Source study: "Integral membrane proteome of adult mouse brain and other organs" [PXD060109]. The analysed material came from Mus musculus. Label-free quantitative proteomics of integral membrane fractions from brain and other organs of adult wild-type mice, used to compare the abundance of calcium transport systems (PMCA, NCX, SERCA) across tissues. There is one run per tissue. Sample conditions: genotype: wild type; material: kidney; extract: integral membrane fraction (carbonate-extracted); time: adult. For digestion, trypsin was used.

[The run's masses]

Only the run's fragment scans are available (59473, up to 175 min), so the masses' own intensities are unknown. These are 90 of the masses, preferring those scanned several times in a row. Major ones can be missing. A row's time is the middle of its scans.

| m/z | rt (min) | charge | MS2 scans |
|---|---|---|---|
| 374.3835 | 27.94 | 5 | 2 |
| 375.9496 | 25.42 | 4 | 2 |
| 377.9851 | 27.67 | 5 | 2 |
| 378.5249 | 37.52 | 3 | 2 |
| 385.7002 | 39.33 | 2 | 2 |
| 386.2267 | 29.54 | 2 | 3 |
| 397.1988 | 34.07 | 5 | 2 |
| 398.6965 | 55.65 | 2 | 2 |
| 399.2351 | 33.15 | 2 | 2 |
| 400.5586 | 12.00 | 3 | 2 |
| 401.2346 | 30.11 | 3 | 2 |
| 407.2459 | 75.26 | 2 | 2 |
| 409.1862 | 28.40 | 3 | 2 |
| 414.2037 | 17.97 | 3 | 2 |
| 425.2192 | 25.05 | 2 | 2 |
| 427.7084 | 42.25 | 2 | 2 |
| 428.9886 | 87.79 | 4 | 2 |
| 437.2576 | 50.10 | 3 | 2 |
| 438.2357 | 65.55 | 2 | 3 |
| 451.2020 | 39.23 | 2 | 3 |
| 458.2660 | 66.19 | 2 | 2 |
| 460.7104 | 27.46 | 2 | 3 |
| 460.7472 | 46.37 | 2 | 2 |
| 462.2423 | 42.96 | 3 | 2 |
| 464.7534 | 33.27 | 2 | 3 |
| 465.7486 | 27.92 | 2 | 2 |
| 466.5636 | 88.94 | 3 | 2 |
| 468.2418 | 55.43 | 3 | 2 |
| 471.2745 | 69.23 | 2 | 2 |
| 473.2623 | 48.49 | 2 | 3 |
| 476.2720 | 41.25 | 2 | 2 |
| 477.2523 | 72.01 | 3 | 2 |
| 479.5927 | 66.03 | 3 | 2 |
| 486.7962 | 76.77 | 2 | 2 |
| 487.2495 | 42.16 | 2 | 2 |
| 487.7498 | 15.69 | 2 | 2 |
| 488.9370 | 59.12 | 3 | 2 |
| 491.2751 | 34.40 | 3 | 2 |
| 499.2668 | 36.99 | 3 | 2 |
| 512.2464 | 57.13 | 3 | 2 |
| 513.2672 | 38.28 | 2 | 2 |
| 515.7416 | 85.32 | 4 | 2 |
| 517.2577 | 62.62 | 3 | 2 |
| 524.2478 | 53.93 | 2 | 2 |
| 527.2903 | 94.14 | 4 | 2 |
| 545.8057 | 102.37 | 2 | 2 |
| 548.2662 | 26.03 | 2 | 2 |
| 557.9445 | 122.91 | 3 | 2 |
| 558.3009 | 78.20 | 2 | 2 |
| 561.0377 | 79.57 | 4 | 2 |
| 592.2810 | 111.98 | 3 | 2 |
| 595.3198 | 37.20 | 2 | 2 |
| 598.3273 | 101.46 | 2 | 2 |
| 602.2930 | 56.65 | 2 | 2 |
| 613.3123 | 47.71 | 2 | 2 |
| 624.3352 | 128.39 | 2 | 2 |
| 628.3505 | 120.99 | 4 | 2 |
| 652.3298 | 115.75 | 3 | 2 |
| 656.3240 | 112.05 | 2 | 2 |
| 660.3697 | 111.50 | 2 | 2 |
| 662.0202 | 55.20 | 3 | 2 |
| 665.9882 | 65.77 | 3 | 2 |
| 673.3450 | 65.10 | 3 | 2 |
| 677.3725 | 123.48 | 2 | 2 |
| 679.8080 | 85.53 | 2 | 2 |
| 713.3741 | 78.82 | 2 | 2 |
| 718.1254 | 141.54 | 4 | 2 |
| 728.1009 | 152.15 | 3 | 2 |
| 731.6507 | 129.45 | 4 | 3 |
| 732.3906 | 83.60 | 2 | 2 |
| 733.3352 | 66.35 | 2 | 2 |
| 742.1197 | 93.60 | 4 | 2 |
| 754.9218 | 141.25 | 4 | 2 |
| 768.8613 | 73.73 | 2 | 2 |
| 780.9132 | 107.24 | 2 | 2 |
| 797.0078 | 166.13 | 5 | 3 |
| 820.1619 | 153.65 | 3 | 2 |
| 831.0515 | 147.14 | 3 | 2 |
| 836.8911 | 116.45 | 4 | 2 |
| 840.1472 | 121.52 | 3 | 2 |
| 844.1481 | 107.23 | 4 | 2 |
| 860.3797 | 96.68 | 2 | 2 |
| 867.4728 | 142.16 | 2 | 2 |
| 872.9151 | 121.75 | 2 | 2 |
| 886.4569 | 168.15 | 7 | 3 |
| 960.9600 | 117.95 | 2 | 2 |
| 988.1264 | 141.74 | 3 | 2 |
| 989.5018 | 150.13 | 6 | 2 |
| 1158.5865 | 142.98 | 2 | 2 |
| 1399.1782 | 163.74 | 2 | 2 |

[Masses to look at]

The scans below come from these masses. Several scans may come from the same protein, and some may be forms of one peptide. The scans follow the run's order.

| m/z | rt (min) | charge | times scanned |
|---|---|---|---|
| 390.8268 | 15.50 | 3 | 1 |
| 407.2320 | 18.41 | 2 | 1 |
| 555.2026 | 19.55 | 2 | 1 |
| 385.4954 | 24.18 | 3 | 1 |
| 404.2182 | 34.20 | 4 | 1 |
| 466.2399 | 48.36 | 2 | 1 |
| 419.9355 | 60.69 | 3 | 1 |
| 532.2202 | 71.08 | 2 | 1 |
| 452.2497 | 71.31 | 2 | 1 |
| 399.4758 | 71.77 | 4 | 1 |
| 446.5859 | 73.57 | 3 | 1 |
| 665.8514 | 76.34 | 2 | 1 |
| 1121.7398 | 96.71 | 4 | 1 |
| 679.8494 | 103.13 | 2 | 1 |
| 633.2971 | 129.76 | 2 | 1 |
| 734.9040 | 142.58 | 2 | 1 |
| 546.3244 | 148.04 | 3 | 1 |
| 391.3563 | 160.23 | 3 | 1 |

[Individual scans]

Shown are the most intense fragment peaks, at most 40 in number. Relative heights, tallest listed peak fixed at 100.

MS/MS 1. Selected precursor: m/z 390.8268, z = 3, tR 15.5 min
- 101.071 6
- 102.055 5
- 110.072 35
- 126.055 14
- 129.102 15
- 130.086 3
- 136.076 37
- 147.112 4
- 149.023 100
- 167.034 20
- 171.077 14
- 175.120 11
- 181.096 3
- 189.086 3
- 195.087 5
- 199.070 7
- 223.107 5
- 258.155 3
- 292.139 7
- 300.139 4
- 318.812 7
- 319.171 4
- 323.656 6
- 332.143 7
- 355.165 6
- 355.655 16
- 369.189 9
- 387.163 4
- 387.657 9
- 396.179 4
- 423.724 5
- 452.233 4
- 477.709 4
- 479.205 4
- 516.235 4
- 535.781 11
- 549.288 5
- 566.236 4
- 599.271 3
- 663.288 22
Best candidate: ESYQM[Oxidation]GHM[Oxidation]R, 98%
Source protein: Disintegrin and metalloproteinase domain-containing protein 10 (Adam10, O35598)
Labelled peaks: 136.076 [immonium Y], 110.072 [immonium H], 175.120 [y1+], 387.657 [y6-NH3++], 332.143 [y5++], 199.070 [b2-H2O+], 101.071 [immonium Q], 102.055 [a1+], 477.709 [y7++], 516.235 [y4+], 300.139 [y5-CH4SO++], 452.233 [y4-CH4SO+], 189.086 [a2+], 599.271 [y5-CH4SO+], 258.155 [y2-CH4SO+]
Probably mixed in: ESPGHPSC[Carbamidomethyl]SGR, charge 3, m/z 390.84; its peaks: 319.171 [y3+], 479.205 [y4+], 566.236 [y5+], 663.288 [y6+]

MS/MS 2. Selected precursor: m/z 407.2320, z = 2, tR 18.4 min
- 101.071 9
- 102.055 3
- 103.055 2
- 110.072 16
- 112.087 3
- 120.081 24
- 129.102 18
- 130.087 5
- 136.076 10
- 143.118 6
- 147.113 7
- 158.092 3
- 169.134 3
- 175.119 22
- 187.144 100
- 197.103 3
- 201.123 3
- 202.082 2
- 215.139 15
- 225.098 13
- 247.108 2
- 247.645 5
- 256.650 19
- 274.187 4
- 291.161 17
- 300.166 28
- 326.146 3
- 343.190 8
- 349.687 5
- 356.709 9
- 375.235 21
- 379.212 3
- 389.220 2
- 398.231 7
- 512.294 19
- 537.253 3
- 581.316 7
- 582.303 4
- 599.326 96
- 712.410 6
Best candidate: TLSHTVR, 99%
Source protein: Mitochondrial potassium channel (Ccdc51, Q3URS9)
Labelled peaks: 187.144 [a2+], 599.326 [y5+], 300.166 [y5++], 175.119 [y1+], 375.235 [y3+], 512.294 [y4+], 256.650 [y4++], 291.161 [y5-H2O++], 110.072 [immonium H], 215.139 [b2+], 225.098 [int(SH)], 356.709 [y6++], 581.316 [y5-H2O+], 398.231 [parent-H2O++], 712.410 [y6+], 247.645 [y4-H2O++], 274.187 [y2+], 582.303 [y5-NH3+], 326.146 [int(SHT)], 158.092 [y1-NH3+], 201.123 [int(LS)], 197.103 [int(SH-CO)], 112.087 [immonium R-NH3]

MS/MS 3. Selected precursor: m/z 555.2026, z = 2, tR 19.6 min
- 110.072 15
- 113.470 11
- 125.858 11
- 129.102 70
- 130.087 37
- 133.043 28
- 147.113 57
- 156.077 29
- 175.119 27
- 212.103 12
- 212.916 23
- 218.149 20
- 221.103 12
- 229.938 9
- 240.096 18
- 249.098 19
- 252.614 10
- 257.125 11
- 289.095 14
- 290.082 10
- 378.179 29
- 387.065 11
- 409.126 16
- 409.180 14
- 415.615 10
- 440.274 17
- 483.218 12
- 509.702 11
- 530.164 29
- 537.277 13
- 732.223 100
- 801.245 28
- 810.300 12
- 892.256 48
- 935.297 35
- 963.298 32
Best candidate: C[Pyro-carbamidomethyl]RDDSDC[Carbamidomethyl]AK, 70%
Source protein: Disintegrin and metalloproteinase domain-containing protein 10 (Adam10, O35598), if the peptide is right
Labelled peaks: 732.223 [b6+], 129.102 [y1-H2O+], 147.113 [y1+], 892.256 [b7+], 130.087 [y1-NH3+], 935.297 [a8+], 963.298 [b8+], 530.164 [b4+], 378.179 [y3+], 133.043 [immonium C(cam)], 218.149 [y2+], 810.300 [y7+]

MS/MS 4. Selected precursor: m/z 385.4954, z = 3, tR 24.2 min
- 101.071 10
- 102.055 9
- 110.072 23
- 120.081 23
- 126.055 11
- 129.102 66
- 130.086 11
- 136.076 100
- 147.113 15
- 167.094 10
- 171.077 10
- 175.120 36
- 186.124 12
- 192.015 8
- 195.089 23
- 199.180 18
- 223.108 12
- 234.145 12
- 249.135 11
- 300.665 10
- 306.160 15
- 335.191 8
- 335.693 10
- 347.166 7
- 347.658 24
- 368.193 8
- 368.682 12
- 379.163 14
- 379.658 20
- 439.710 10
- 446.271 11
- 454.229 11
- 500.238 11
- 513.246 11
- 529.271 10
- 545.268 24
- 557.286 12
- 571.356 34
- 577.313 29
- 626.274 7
Best candidate: ESYQM[Oxidation]GHMR, 90%
Source protein: Disintegrin and metalloproteinase domain-containing protein 10 (Adam10, O35598)
Labelled peaks: 136.076 [immonium Y], 175.120 [y1+], 110.072 [immonium H], 379.658 [y6-NH3++], 306.160 [y2+], 379.163 [int(SYQ)], 500.238 [y4+], 101.071 [immonium Q], 102.055 [a1+]

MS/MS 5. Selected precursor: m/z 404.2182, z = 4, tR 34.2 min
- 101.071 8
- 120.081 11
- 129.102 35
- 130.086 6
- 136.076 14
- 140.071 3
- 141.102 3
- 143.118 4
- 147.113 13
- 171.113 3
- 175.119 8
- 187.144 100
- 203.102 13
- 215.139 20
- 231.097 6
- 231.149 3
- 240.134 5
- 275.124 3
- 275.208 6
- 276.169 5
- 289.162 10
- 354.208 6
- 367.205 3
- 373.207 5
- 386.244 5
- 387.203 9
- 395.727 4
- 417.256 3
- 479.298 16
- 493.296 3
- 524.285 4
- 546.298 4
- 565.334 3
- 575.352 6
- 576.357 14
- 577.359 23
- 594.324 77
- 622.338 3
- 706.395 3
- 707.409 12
Best candidate: TLDAFSSGKLFGDKK, 90%
Source protein: Calcineurin-like phosphoesterase domain containing 1 (Cpped1, D3Z7F7)
Labelled peaks: 187.144 [a2+], 594.324 [y5+], 129.102 [y1-H2O+], 215.139 [b2+], 147.113 [y1+], 707.409 [y6+], 120.081 [immonium F], 354.208 [y6++], 275.208 [y2+], 130.086 [y1-NH3+], 373.207 [y3-NH3+]

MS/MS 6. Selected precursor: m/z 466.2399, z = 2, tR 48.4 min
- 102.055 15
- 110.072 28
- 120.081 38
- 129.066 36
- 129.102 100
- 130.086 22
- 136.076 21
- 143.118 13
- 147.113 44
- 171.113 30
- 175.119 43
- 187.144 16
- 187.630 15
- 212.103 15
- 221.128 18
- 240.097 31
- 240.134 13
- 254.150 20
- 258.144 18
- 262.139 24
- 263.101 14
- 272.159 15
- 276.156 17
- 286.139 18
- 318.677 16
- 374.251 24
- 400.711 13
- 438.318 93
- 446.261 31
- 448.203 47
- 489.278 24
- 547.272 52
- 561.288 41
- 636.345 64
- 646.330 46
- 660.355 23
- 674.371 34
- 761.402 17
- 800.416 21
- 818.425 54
Best candidate: EQLDGLEK, 99%
Source protein: Mitochondrial potassium channel (Ccdc51, Q3URS9)
Labelled peaks: 129.102 [y1-H2O+], 147.113 [y1+], 561.288 [y5+], 674.371 [y6+], 446.261 [y4+], 240.097 [b2-H2O+], 130.086 [y1-NH3+], 286.139 [int(LDG)], 258.144 [y2-H2O+], 276.156 [y2+], 102.055 [a1+]

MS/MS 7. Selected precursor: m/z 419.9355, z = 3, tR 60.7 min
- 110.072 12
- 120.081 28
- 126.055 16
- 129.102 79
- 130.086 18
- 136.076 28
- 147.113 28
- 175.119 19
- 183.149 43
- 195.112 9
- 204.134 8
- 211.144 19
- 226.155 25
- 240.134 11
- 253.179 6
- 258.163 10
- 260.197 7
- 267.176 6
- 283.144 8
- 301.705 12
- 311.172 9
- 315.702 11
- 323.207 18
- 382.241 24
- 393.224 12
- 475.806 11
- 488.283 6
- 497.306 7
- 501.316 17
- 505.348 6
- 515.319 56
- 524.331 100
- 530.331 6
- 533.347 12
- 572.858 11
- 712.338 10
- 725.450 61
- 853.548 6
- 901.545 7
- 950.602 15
Best candidate: LPPPKPLPGTLK, 99%
Source protein: Disintegrin and metalloproteinase domain-containing protein 10 (Adam10, O35598)
Labelled peaks: 524.331 [y10++], 129.102 [y1-H2O+], 725.450 [y7+], 515.319 [y5+], 183.149 [a2+], 147.113 [y1+], 226.155 [int(PK)], 382.241 [y11+++], 211.144 [b2+], 323.207 [int(PPK)], 130.086 [y1-NH3+], 950.602 [y9+], 533.347 [b5+], 572.858 [y11++], 475.806 [y9++], 315.702 [b6++], 258.163 [y5++], 195.112 [int(PP)], 497.306 [y5-H2O+], 260.197 [y2+], 853.548 [y8+], 505.348 [a5+], 267.176 [b5++]

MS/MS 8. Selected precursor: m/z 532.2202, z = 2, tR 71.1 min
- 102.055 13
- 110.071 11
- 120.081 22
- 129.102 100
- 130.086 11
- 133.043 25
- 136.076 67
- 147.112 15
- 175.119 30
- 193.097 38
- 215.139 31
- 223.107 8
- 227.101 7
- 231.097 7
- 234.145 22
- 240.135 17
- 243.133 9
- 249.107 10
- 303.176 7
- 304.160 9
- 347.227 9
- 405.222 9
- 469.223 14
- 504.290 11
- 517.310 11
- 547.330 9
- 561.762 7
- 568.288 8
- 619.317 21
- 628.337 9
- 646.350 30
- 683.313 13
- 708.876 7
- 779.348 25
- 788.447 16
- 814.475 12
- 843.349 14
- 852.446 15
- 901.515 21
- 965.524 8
Best candidate: GYC[Carbamidomethyl]DVFM[Oxidation]R, 99%
Source protein: Disintegrin and metalloproteinase domain-containing protein 10 (Adam10, O35598)
Labelled peaks: 136.076 [immonium Y], 193.097 [a2+], 175.119 [y1+], 779.348 [y6-CH4SO+], 133.043 [immonium C(cam)], 120.081 [immonium F], 619.317 [y5-CH4SO+], 843.349 [y6+], 469.223 [y3+], 683.313 [y5+], 504.290 [y4-CH4SO+], 405.222 [y3-CH4SO+], 568.288 [y4+]

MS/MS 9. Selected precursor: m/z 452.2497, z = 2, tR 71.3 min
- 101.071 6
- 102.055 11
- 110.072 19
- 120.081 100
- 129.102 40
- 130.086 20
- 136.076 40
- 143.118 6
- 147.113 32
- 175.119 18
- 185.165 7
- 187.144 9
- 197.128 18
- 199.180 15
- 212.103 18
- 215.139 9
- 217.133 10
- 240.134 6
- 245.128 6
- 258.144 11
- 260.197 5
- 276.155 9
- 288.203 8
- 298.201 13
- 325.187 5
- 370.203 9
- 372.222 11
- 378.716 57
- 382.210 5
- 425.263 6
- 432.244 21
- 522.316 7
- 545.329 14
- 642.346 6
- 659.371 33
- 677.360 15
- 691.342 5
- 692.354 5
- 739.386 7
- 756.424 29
Best candidate: FPNIGVEK, 99%
Source protein: Disintegrin and metalloproteinase domain-containing protein 10 (Adam10, O35598)
Labelled peaks: 120.081 [immonium F], 378.716 [y7++], 129.102 [y1-H2O+], 659.371 [y6+], 147.113 [y1+], 756.424 [y7+], 432.244 [y4+], 130.086 [y1-NH3+], 212.103 [int(PN)], 545.329 [y5+], 258.144 [y2-H2O+], 102.055 [immonium E], 217.133 [a2+], 370.203 [y7-NH3++], 276.155 [y2+], 245.128 [b2+], 642.346 [y6-NH3+], 325.187 [int(PNI)], 382.210 [int(PNIG)]

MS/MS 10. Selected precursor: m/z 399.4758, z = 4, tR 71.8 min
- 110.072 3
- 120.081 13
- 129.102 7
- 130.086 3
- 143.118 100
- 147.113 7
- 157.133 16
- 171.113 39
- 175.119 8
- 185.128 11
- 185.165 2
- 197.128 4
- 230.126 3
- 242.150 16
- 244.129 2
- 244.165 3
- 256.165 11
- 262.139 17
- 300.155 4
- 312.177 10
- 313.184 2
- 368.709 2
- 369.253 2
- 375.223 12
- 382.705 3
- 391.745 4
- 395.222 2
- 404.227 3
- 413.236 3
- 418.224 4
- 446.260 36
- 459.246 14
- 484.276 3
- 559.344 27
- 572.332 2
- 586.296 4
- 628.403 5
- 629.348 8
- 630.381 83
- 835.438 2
Best candidate: EKRPEAAALGLFHR, 90%
Source protein: Mitochondrial potassium channel (Ccdc51, Q3URS9)
Labelled peaks: 459.246 [y3+], 120.081 [immonium F], 312.177 [y2+], 175.119 [y1+], 629.348 [y5+], 418.224 [b8-H2O++], 230.126 [y3++], 110.072 [immonium H], 382.705 [b7-H2O++], 395.222 [parent-NH3++++], 572.332 [y4+], 835.438 [b8-H2O+]

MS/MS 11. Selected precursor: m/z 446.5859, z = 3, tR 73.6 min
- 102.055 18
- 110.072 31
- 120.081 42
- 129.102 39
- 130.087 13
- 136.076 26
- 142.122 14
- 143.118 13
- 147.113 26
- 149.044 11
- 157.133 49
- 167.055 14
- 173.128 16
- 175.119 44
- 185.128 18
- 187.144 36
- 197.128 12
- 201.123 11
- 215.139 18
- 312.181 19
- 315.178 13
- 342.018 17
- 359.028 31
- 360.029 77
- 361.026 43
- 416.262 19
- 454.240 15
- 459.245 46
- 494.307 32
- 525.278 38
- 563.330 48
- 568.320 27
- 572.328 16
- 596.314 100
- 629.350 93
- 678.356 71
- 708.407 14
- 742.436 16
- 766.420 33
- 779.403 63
Compared with scan 10, this peptide measures about 257.14 Da lighter. The peaks in common include that scan's y1+, y2+, y3+, y4+ and y5+.
Best candidate: RPEAAALGLFHR, 99%
Source protein: Mitochondrial potassium channel (Ccdc51, Q3URS9)
Labelled peaks: 596.314 [b6+], 629.350 [y5+], 459.245 [y3+], 175.119 [y1+], 120.081 [immonium F], 525.278 [b5+], 766.420 [b8+], 110.072 [immonium H], 568.320 [a6+], 312.181 [y2+], 102.055 [immonium E], 572.328 [y4+], 742.436 [y6+], 454.240 [b4+], 315.178 [y5++]

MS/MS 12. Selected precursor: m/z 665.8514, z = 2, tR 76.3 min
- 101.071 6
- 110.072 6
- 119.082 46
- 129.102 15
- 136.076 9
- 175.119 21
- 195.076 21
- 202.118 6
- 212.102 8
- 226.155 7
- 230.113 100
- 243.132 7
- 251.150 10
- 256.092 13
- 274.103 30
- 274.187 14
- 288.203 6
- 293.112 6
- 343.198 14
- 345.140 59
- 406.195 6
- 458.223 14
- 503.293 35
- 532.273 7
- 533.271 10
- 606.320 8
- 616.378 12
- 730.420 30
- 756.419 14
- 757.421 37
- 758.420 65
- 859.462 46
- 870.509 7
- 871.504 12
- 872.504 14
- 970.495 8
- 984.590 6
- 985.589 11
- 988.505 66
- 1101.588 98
Best candidate: TQLEENISQLR, 99%
Source protein: MICOS complex subunit Mic26 (Apoo, Q9DCZ4)
Labelled peaks: 230.113 [b2+], 1101.588 [y9+], 988.505 [y8+], 859.462 [y7+], 503.293 [y4+], 730.420 [y6+], 175.119 [y1+], 343.198 [b3+], 616.378 [y5+], 970.495 [y8-H2O+], 212.102 [b2-H2O+], 606.320 [y10-H2O++], 243.132 [int(LE)], 288.203 [y2+], 202.118 [a2+], 101.071 [immonium Q]

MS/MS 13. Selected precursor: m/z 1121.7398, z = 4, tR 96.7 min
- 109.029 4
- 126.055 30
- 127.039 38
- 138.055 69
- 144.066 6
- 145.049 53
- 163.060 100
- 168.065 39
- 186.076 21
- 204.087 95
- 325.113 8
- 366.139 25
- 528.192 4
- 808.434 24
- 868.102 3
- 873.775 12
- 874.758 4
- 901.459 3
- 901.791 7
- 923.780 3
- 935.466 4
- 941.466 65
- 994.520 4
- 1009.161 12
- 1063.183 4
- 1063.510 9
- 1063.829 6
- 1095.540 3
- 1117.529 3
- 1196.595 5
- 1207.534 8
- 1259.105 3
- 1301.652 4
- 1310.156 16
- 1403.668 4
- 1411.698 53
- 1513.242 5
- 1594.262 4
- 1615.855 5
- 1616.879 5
Best candidate: not identified

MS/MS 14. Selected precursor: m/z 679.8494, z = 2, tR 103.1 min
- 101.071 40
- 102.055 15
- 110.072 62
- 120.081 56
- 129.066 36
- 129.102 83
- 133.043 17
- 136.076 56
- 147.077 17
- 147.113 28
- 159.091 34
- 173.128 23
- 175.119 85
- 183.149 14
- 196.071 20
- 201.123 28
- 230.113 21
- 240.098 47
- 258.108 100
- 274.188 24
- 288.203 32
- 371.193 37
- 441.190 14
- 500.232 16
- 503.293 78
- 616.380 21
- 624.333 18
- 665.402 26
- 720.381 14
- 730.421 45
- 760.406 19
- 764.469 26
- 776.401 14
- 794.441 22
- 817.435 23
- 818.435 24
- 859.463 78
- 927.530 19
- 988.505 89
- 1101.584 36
Relative to scan 12, the neutral mass is about 28.00 Da heavier. Recurring here: scan 12's y1+, y2+, y4+, y5+, y6+, y7+, y8+ and y9+. Moved by the same mass: that scan's b2+ to 258.108, b3+ to 371.193.
Best candidate: [Formyl]-TQLEENISQLR, 90%
Source protein: MICOS complex subunit Mic26 (Apoo, Q9DCZ4)
Labelled peaks: 258.108 [b2+], 988.505 [y8+], 175.119 [y1+], 503.293 [y4+], 859.463 [y7+], 240.098 [b2-H2O+], 730.421 [y6+], 101.071 [immonium Q], 371.193 [b3+], 1101.584 [y9+], 288.203 [y2+], 201.123 [int(IS)], 173.128 [int(IS-CO)], 230.113 [a2+], 616.380 [y5+], 500.232 [b4+], 102.055 [a1+]

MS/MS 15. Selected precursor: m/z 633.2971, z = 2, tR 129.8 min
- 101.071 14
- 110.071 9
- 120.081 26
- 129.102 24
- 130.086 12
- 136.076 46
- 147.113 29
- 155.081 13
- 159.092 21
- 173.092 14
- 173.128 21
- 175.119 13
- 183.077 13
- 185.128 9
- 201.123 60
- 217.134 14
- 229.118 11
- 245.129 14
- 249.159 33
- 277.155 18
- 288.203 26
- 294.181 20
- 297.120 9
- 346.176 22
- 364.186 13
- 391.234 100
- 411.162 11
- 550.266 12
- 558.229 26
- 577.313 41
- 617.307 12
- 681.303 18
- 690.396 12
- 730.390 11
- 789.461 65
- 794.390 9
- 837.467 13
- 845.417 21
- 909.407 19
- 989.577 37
Best candidate: DLQDLMM[Oxidation]DLR, 95%
Source protein: Mitochondrial potassium channel (Ccdc51, Q3URS9)
Labelled peaks: 201.123 [a2+], 288.203 [y2+], 845.417 [y7-CH4SO+], 681.303 [y5+], 101.071 [immonium Q], 175.119 [y1+], 617.307 [y5-CH4SO+], 550.266 [y4+], 229.118 [b2+], 730.390 [y6-CH4SO+], 794.390 [y6+]
Probably mixed in: EANNFLWPFK, charge 2, m/z 633.32; its peaks: 147.113 [y1+], 294.181 [y2+], 391.234 [y3+], 577.313 [y4+], 690.396 [y5+], 837.467 [y6+]

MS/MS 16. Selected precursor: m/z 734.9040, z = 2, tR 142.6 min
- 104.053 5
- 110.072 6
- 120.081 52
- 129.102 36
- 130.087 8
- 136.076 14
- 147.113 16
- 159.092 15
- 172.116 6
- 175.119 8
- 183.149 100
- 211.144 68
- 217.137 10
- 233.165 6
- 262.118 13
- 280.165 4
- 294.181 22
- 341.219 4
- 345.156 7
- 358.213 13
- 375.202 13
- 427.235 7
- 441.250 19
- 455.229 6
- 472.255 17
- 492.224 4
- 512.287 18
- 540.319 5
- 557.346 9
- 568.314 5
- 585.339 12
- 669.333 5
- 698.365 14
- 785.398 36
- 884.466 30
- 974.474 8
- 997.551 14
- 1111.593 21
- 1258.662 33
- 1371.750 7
Best candidate: PLFNLVSWAFFK, 99%
Source protein: Retinol dehydrogenase 14 (Rdh14, Q9ERI6)
Labelled peaks: 183.149 [a2+], 211.144 [b2+], 120.081 [immonium F], 129.102 [y1-H2O+], 785.398 [y6+], 1258.662 [y10+], 884.466 [y7+], 294.181 [y2+], 1111.593 [y9+], 441.250 [y3+], 512.287 [y4+], 472.255 [b4+], 147.113 [y1+], 159.092 [immonium W], 698.365 [y5+], 997.551 [y8+], 375.202 [int(LFN)], 262.118 [int(FN)], 358.213 [b3+], 585.339 [b5+], 557.346 [a5+], 130.087 [y1-NH3+], 345.156 [int(SWA)], 1371.750 [y11+], 455.229 [b4-NH3+], 568.314 [b5-NH3+], 492.224 [int(SWAF)]

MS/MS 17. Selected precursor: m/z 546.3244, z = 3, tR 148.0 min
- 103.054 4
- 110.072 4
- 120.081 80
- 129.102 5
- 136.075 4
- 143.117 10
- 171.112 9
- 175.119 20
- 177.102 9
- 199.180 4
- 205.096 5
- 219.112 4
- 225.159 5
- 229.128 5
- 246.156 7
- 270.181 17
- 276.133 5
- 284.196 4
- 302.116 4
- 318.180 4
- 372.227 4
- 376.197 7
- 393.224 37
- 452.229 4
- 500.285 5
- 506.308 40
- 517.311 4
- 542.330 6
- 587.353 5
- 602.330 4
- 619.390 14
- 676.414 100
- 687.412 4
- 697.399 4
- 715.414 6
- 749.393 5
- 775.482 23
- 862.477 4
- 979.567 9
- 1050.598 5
Best candidate: LGVIGFAGFVGLLFAR, 99%
Source protein: MICOS complex subunit Mic26 (Apoo, Q9DCZ4)
Labelled peaks: 676.414 [y6+], 120.081 [immonium F], 506.308 [y4+], 393.224 [y3+], 775.482 [y7+], 175.119 [y1+], 270.181 [b3+], 619.390 [y5+], 143.117 [a2+], 177.102 [int(GF-CO)], 171.112 [b2+], 979.567 [y9+], 246.156 [y2+], 376.197 [y3-NH3+], 715.414 [b8+], 276.133 [int(GFA)], 1050.598 [y10+], 229.128 [y2-NH3+], 587.353 [b6+], 205.096 [int(GF)], 284.196 [int(GLL)], 318.180 [int(IGF)], 862.477 [b9+], 697.399 [b8-H2O+], 219.112 [int(FA)]

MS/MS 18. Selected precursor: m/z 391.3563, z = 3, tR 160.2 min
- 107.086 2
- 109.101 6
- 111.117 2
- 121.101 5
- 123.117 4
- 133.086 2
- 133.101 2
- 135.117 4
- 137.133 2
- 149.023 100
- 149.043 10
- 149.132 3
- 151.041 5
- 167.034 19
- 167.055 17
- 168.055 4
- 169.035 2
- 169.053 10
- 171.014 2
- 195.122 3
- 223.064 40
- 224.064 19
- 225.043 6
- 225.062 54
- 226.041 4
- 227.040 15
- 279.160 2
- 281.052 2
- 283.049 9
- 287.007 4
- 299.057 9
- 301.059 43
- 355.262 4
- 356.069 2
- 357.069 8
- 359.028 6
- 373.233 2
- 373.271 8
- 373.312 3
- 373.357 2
Best candidate: none found

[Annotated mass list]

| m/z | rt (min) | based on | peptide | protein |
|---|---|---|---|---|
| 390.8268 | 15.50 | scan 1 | ESYQM[Oxidation]GHM[Oxidation]R | Adam10 |
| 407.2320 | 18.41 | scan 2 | TLSHTVR | Ccdc51 |
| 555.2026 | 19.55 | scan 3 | C[Pyro-carbamidomethyl]RDDSDC[Carbamidomethyl]AK (uncertain) | Adam10, if the peptide is right |
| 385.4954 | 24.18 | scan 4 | ESYQM[Oxidation]GHMR | Adam10 |
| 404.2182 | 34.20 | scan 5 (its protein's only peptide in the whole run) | TLDAFSSGKLFGDKK | Cpped1 (rests on one peptide) |
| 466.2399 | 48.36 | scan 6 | EQLDGLEK | Ccdc51 |
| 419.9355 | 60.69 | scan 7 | LPPPKPLPGTLK | Adam10 |
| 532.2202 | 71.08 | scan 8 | GYC[Carbamidomethyl]DVFM[Oxidation]R | Adam10 |
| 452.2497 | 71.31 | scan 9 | FPNIGVEK | Adam10 |
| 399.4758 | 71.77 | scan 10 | EKRPEAAALGLFHR | Ccdc51 |
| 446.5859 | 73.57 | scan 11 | RPEAAALGLFHR | Ccdc51 |
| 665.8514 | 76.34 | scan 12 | TQLEENISQLR | Apoo |
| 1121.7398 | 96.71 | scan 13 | unknown | - |
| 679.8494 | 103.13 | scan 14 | [Formyl]-TQLEENISQLR | Apoo |
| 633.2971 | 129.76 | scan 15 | DLQDLMM[Oxidation]DLR | Ccdc51 |
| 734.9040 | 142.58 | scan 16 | PLFNLVSWAFFK | Rdh14 |
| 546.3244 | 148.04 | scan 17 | LGVIGFAGFVGLLFAR | Apoo |
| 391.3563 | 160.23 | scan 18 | unknown | - |

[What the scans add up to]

- Scans 1, 4, 7, 8 and 9: 4 peptides of Disintegrin and metalloproteinase domain-containing protein 10 (Adam10, O35598). These scans cover residues 293-300, 638-645, 711-722 and 740-748 of its 749 residues. Scan 3 may belong here too.
- Scans 2, 6, 10, 11 and 15: 5 peptides of Mitochondrial potassium channel (Ccdc51, Q3URS9). These scans cover residues 43-56, 63-69, 258-267 and 317-324 of its 406 residues.
- Scans 12, 14 and 17: 2 peptides of MICOS complex subunit Mic26 (Apoo, Q9DCZ4). These scans cover residues 58-68 and 114-129 of its 198 residues.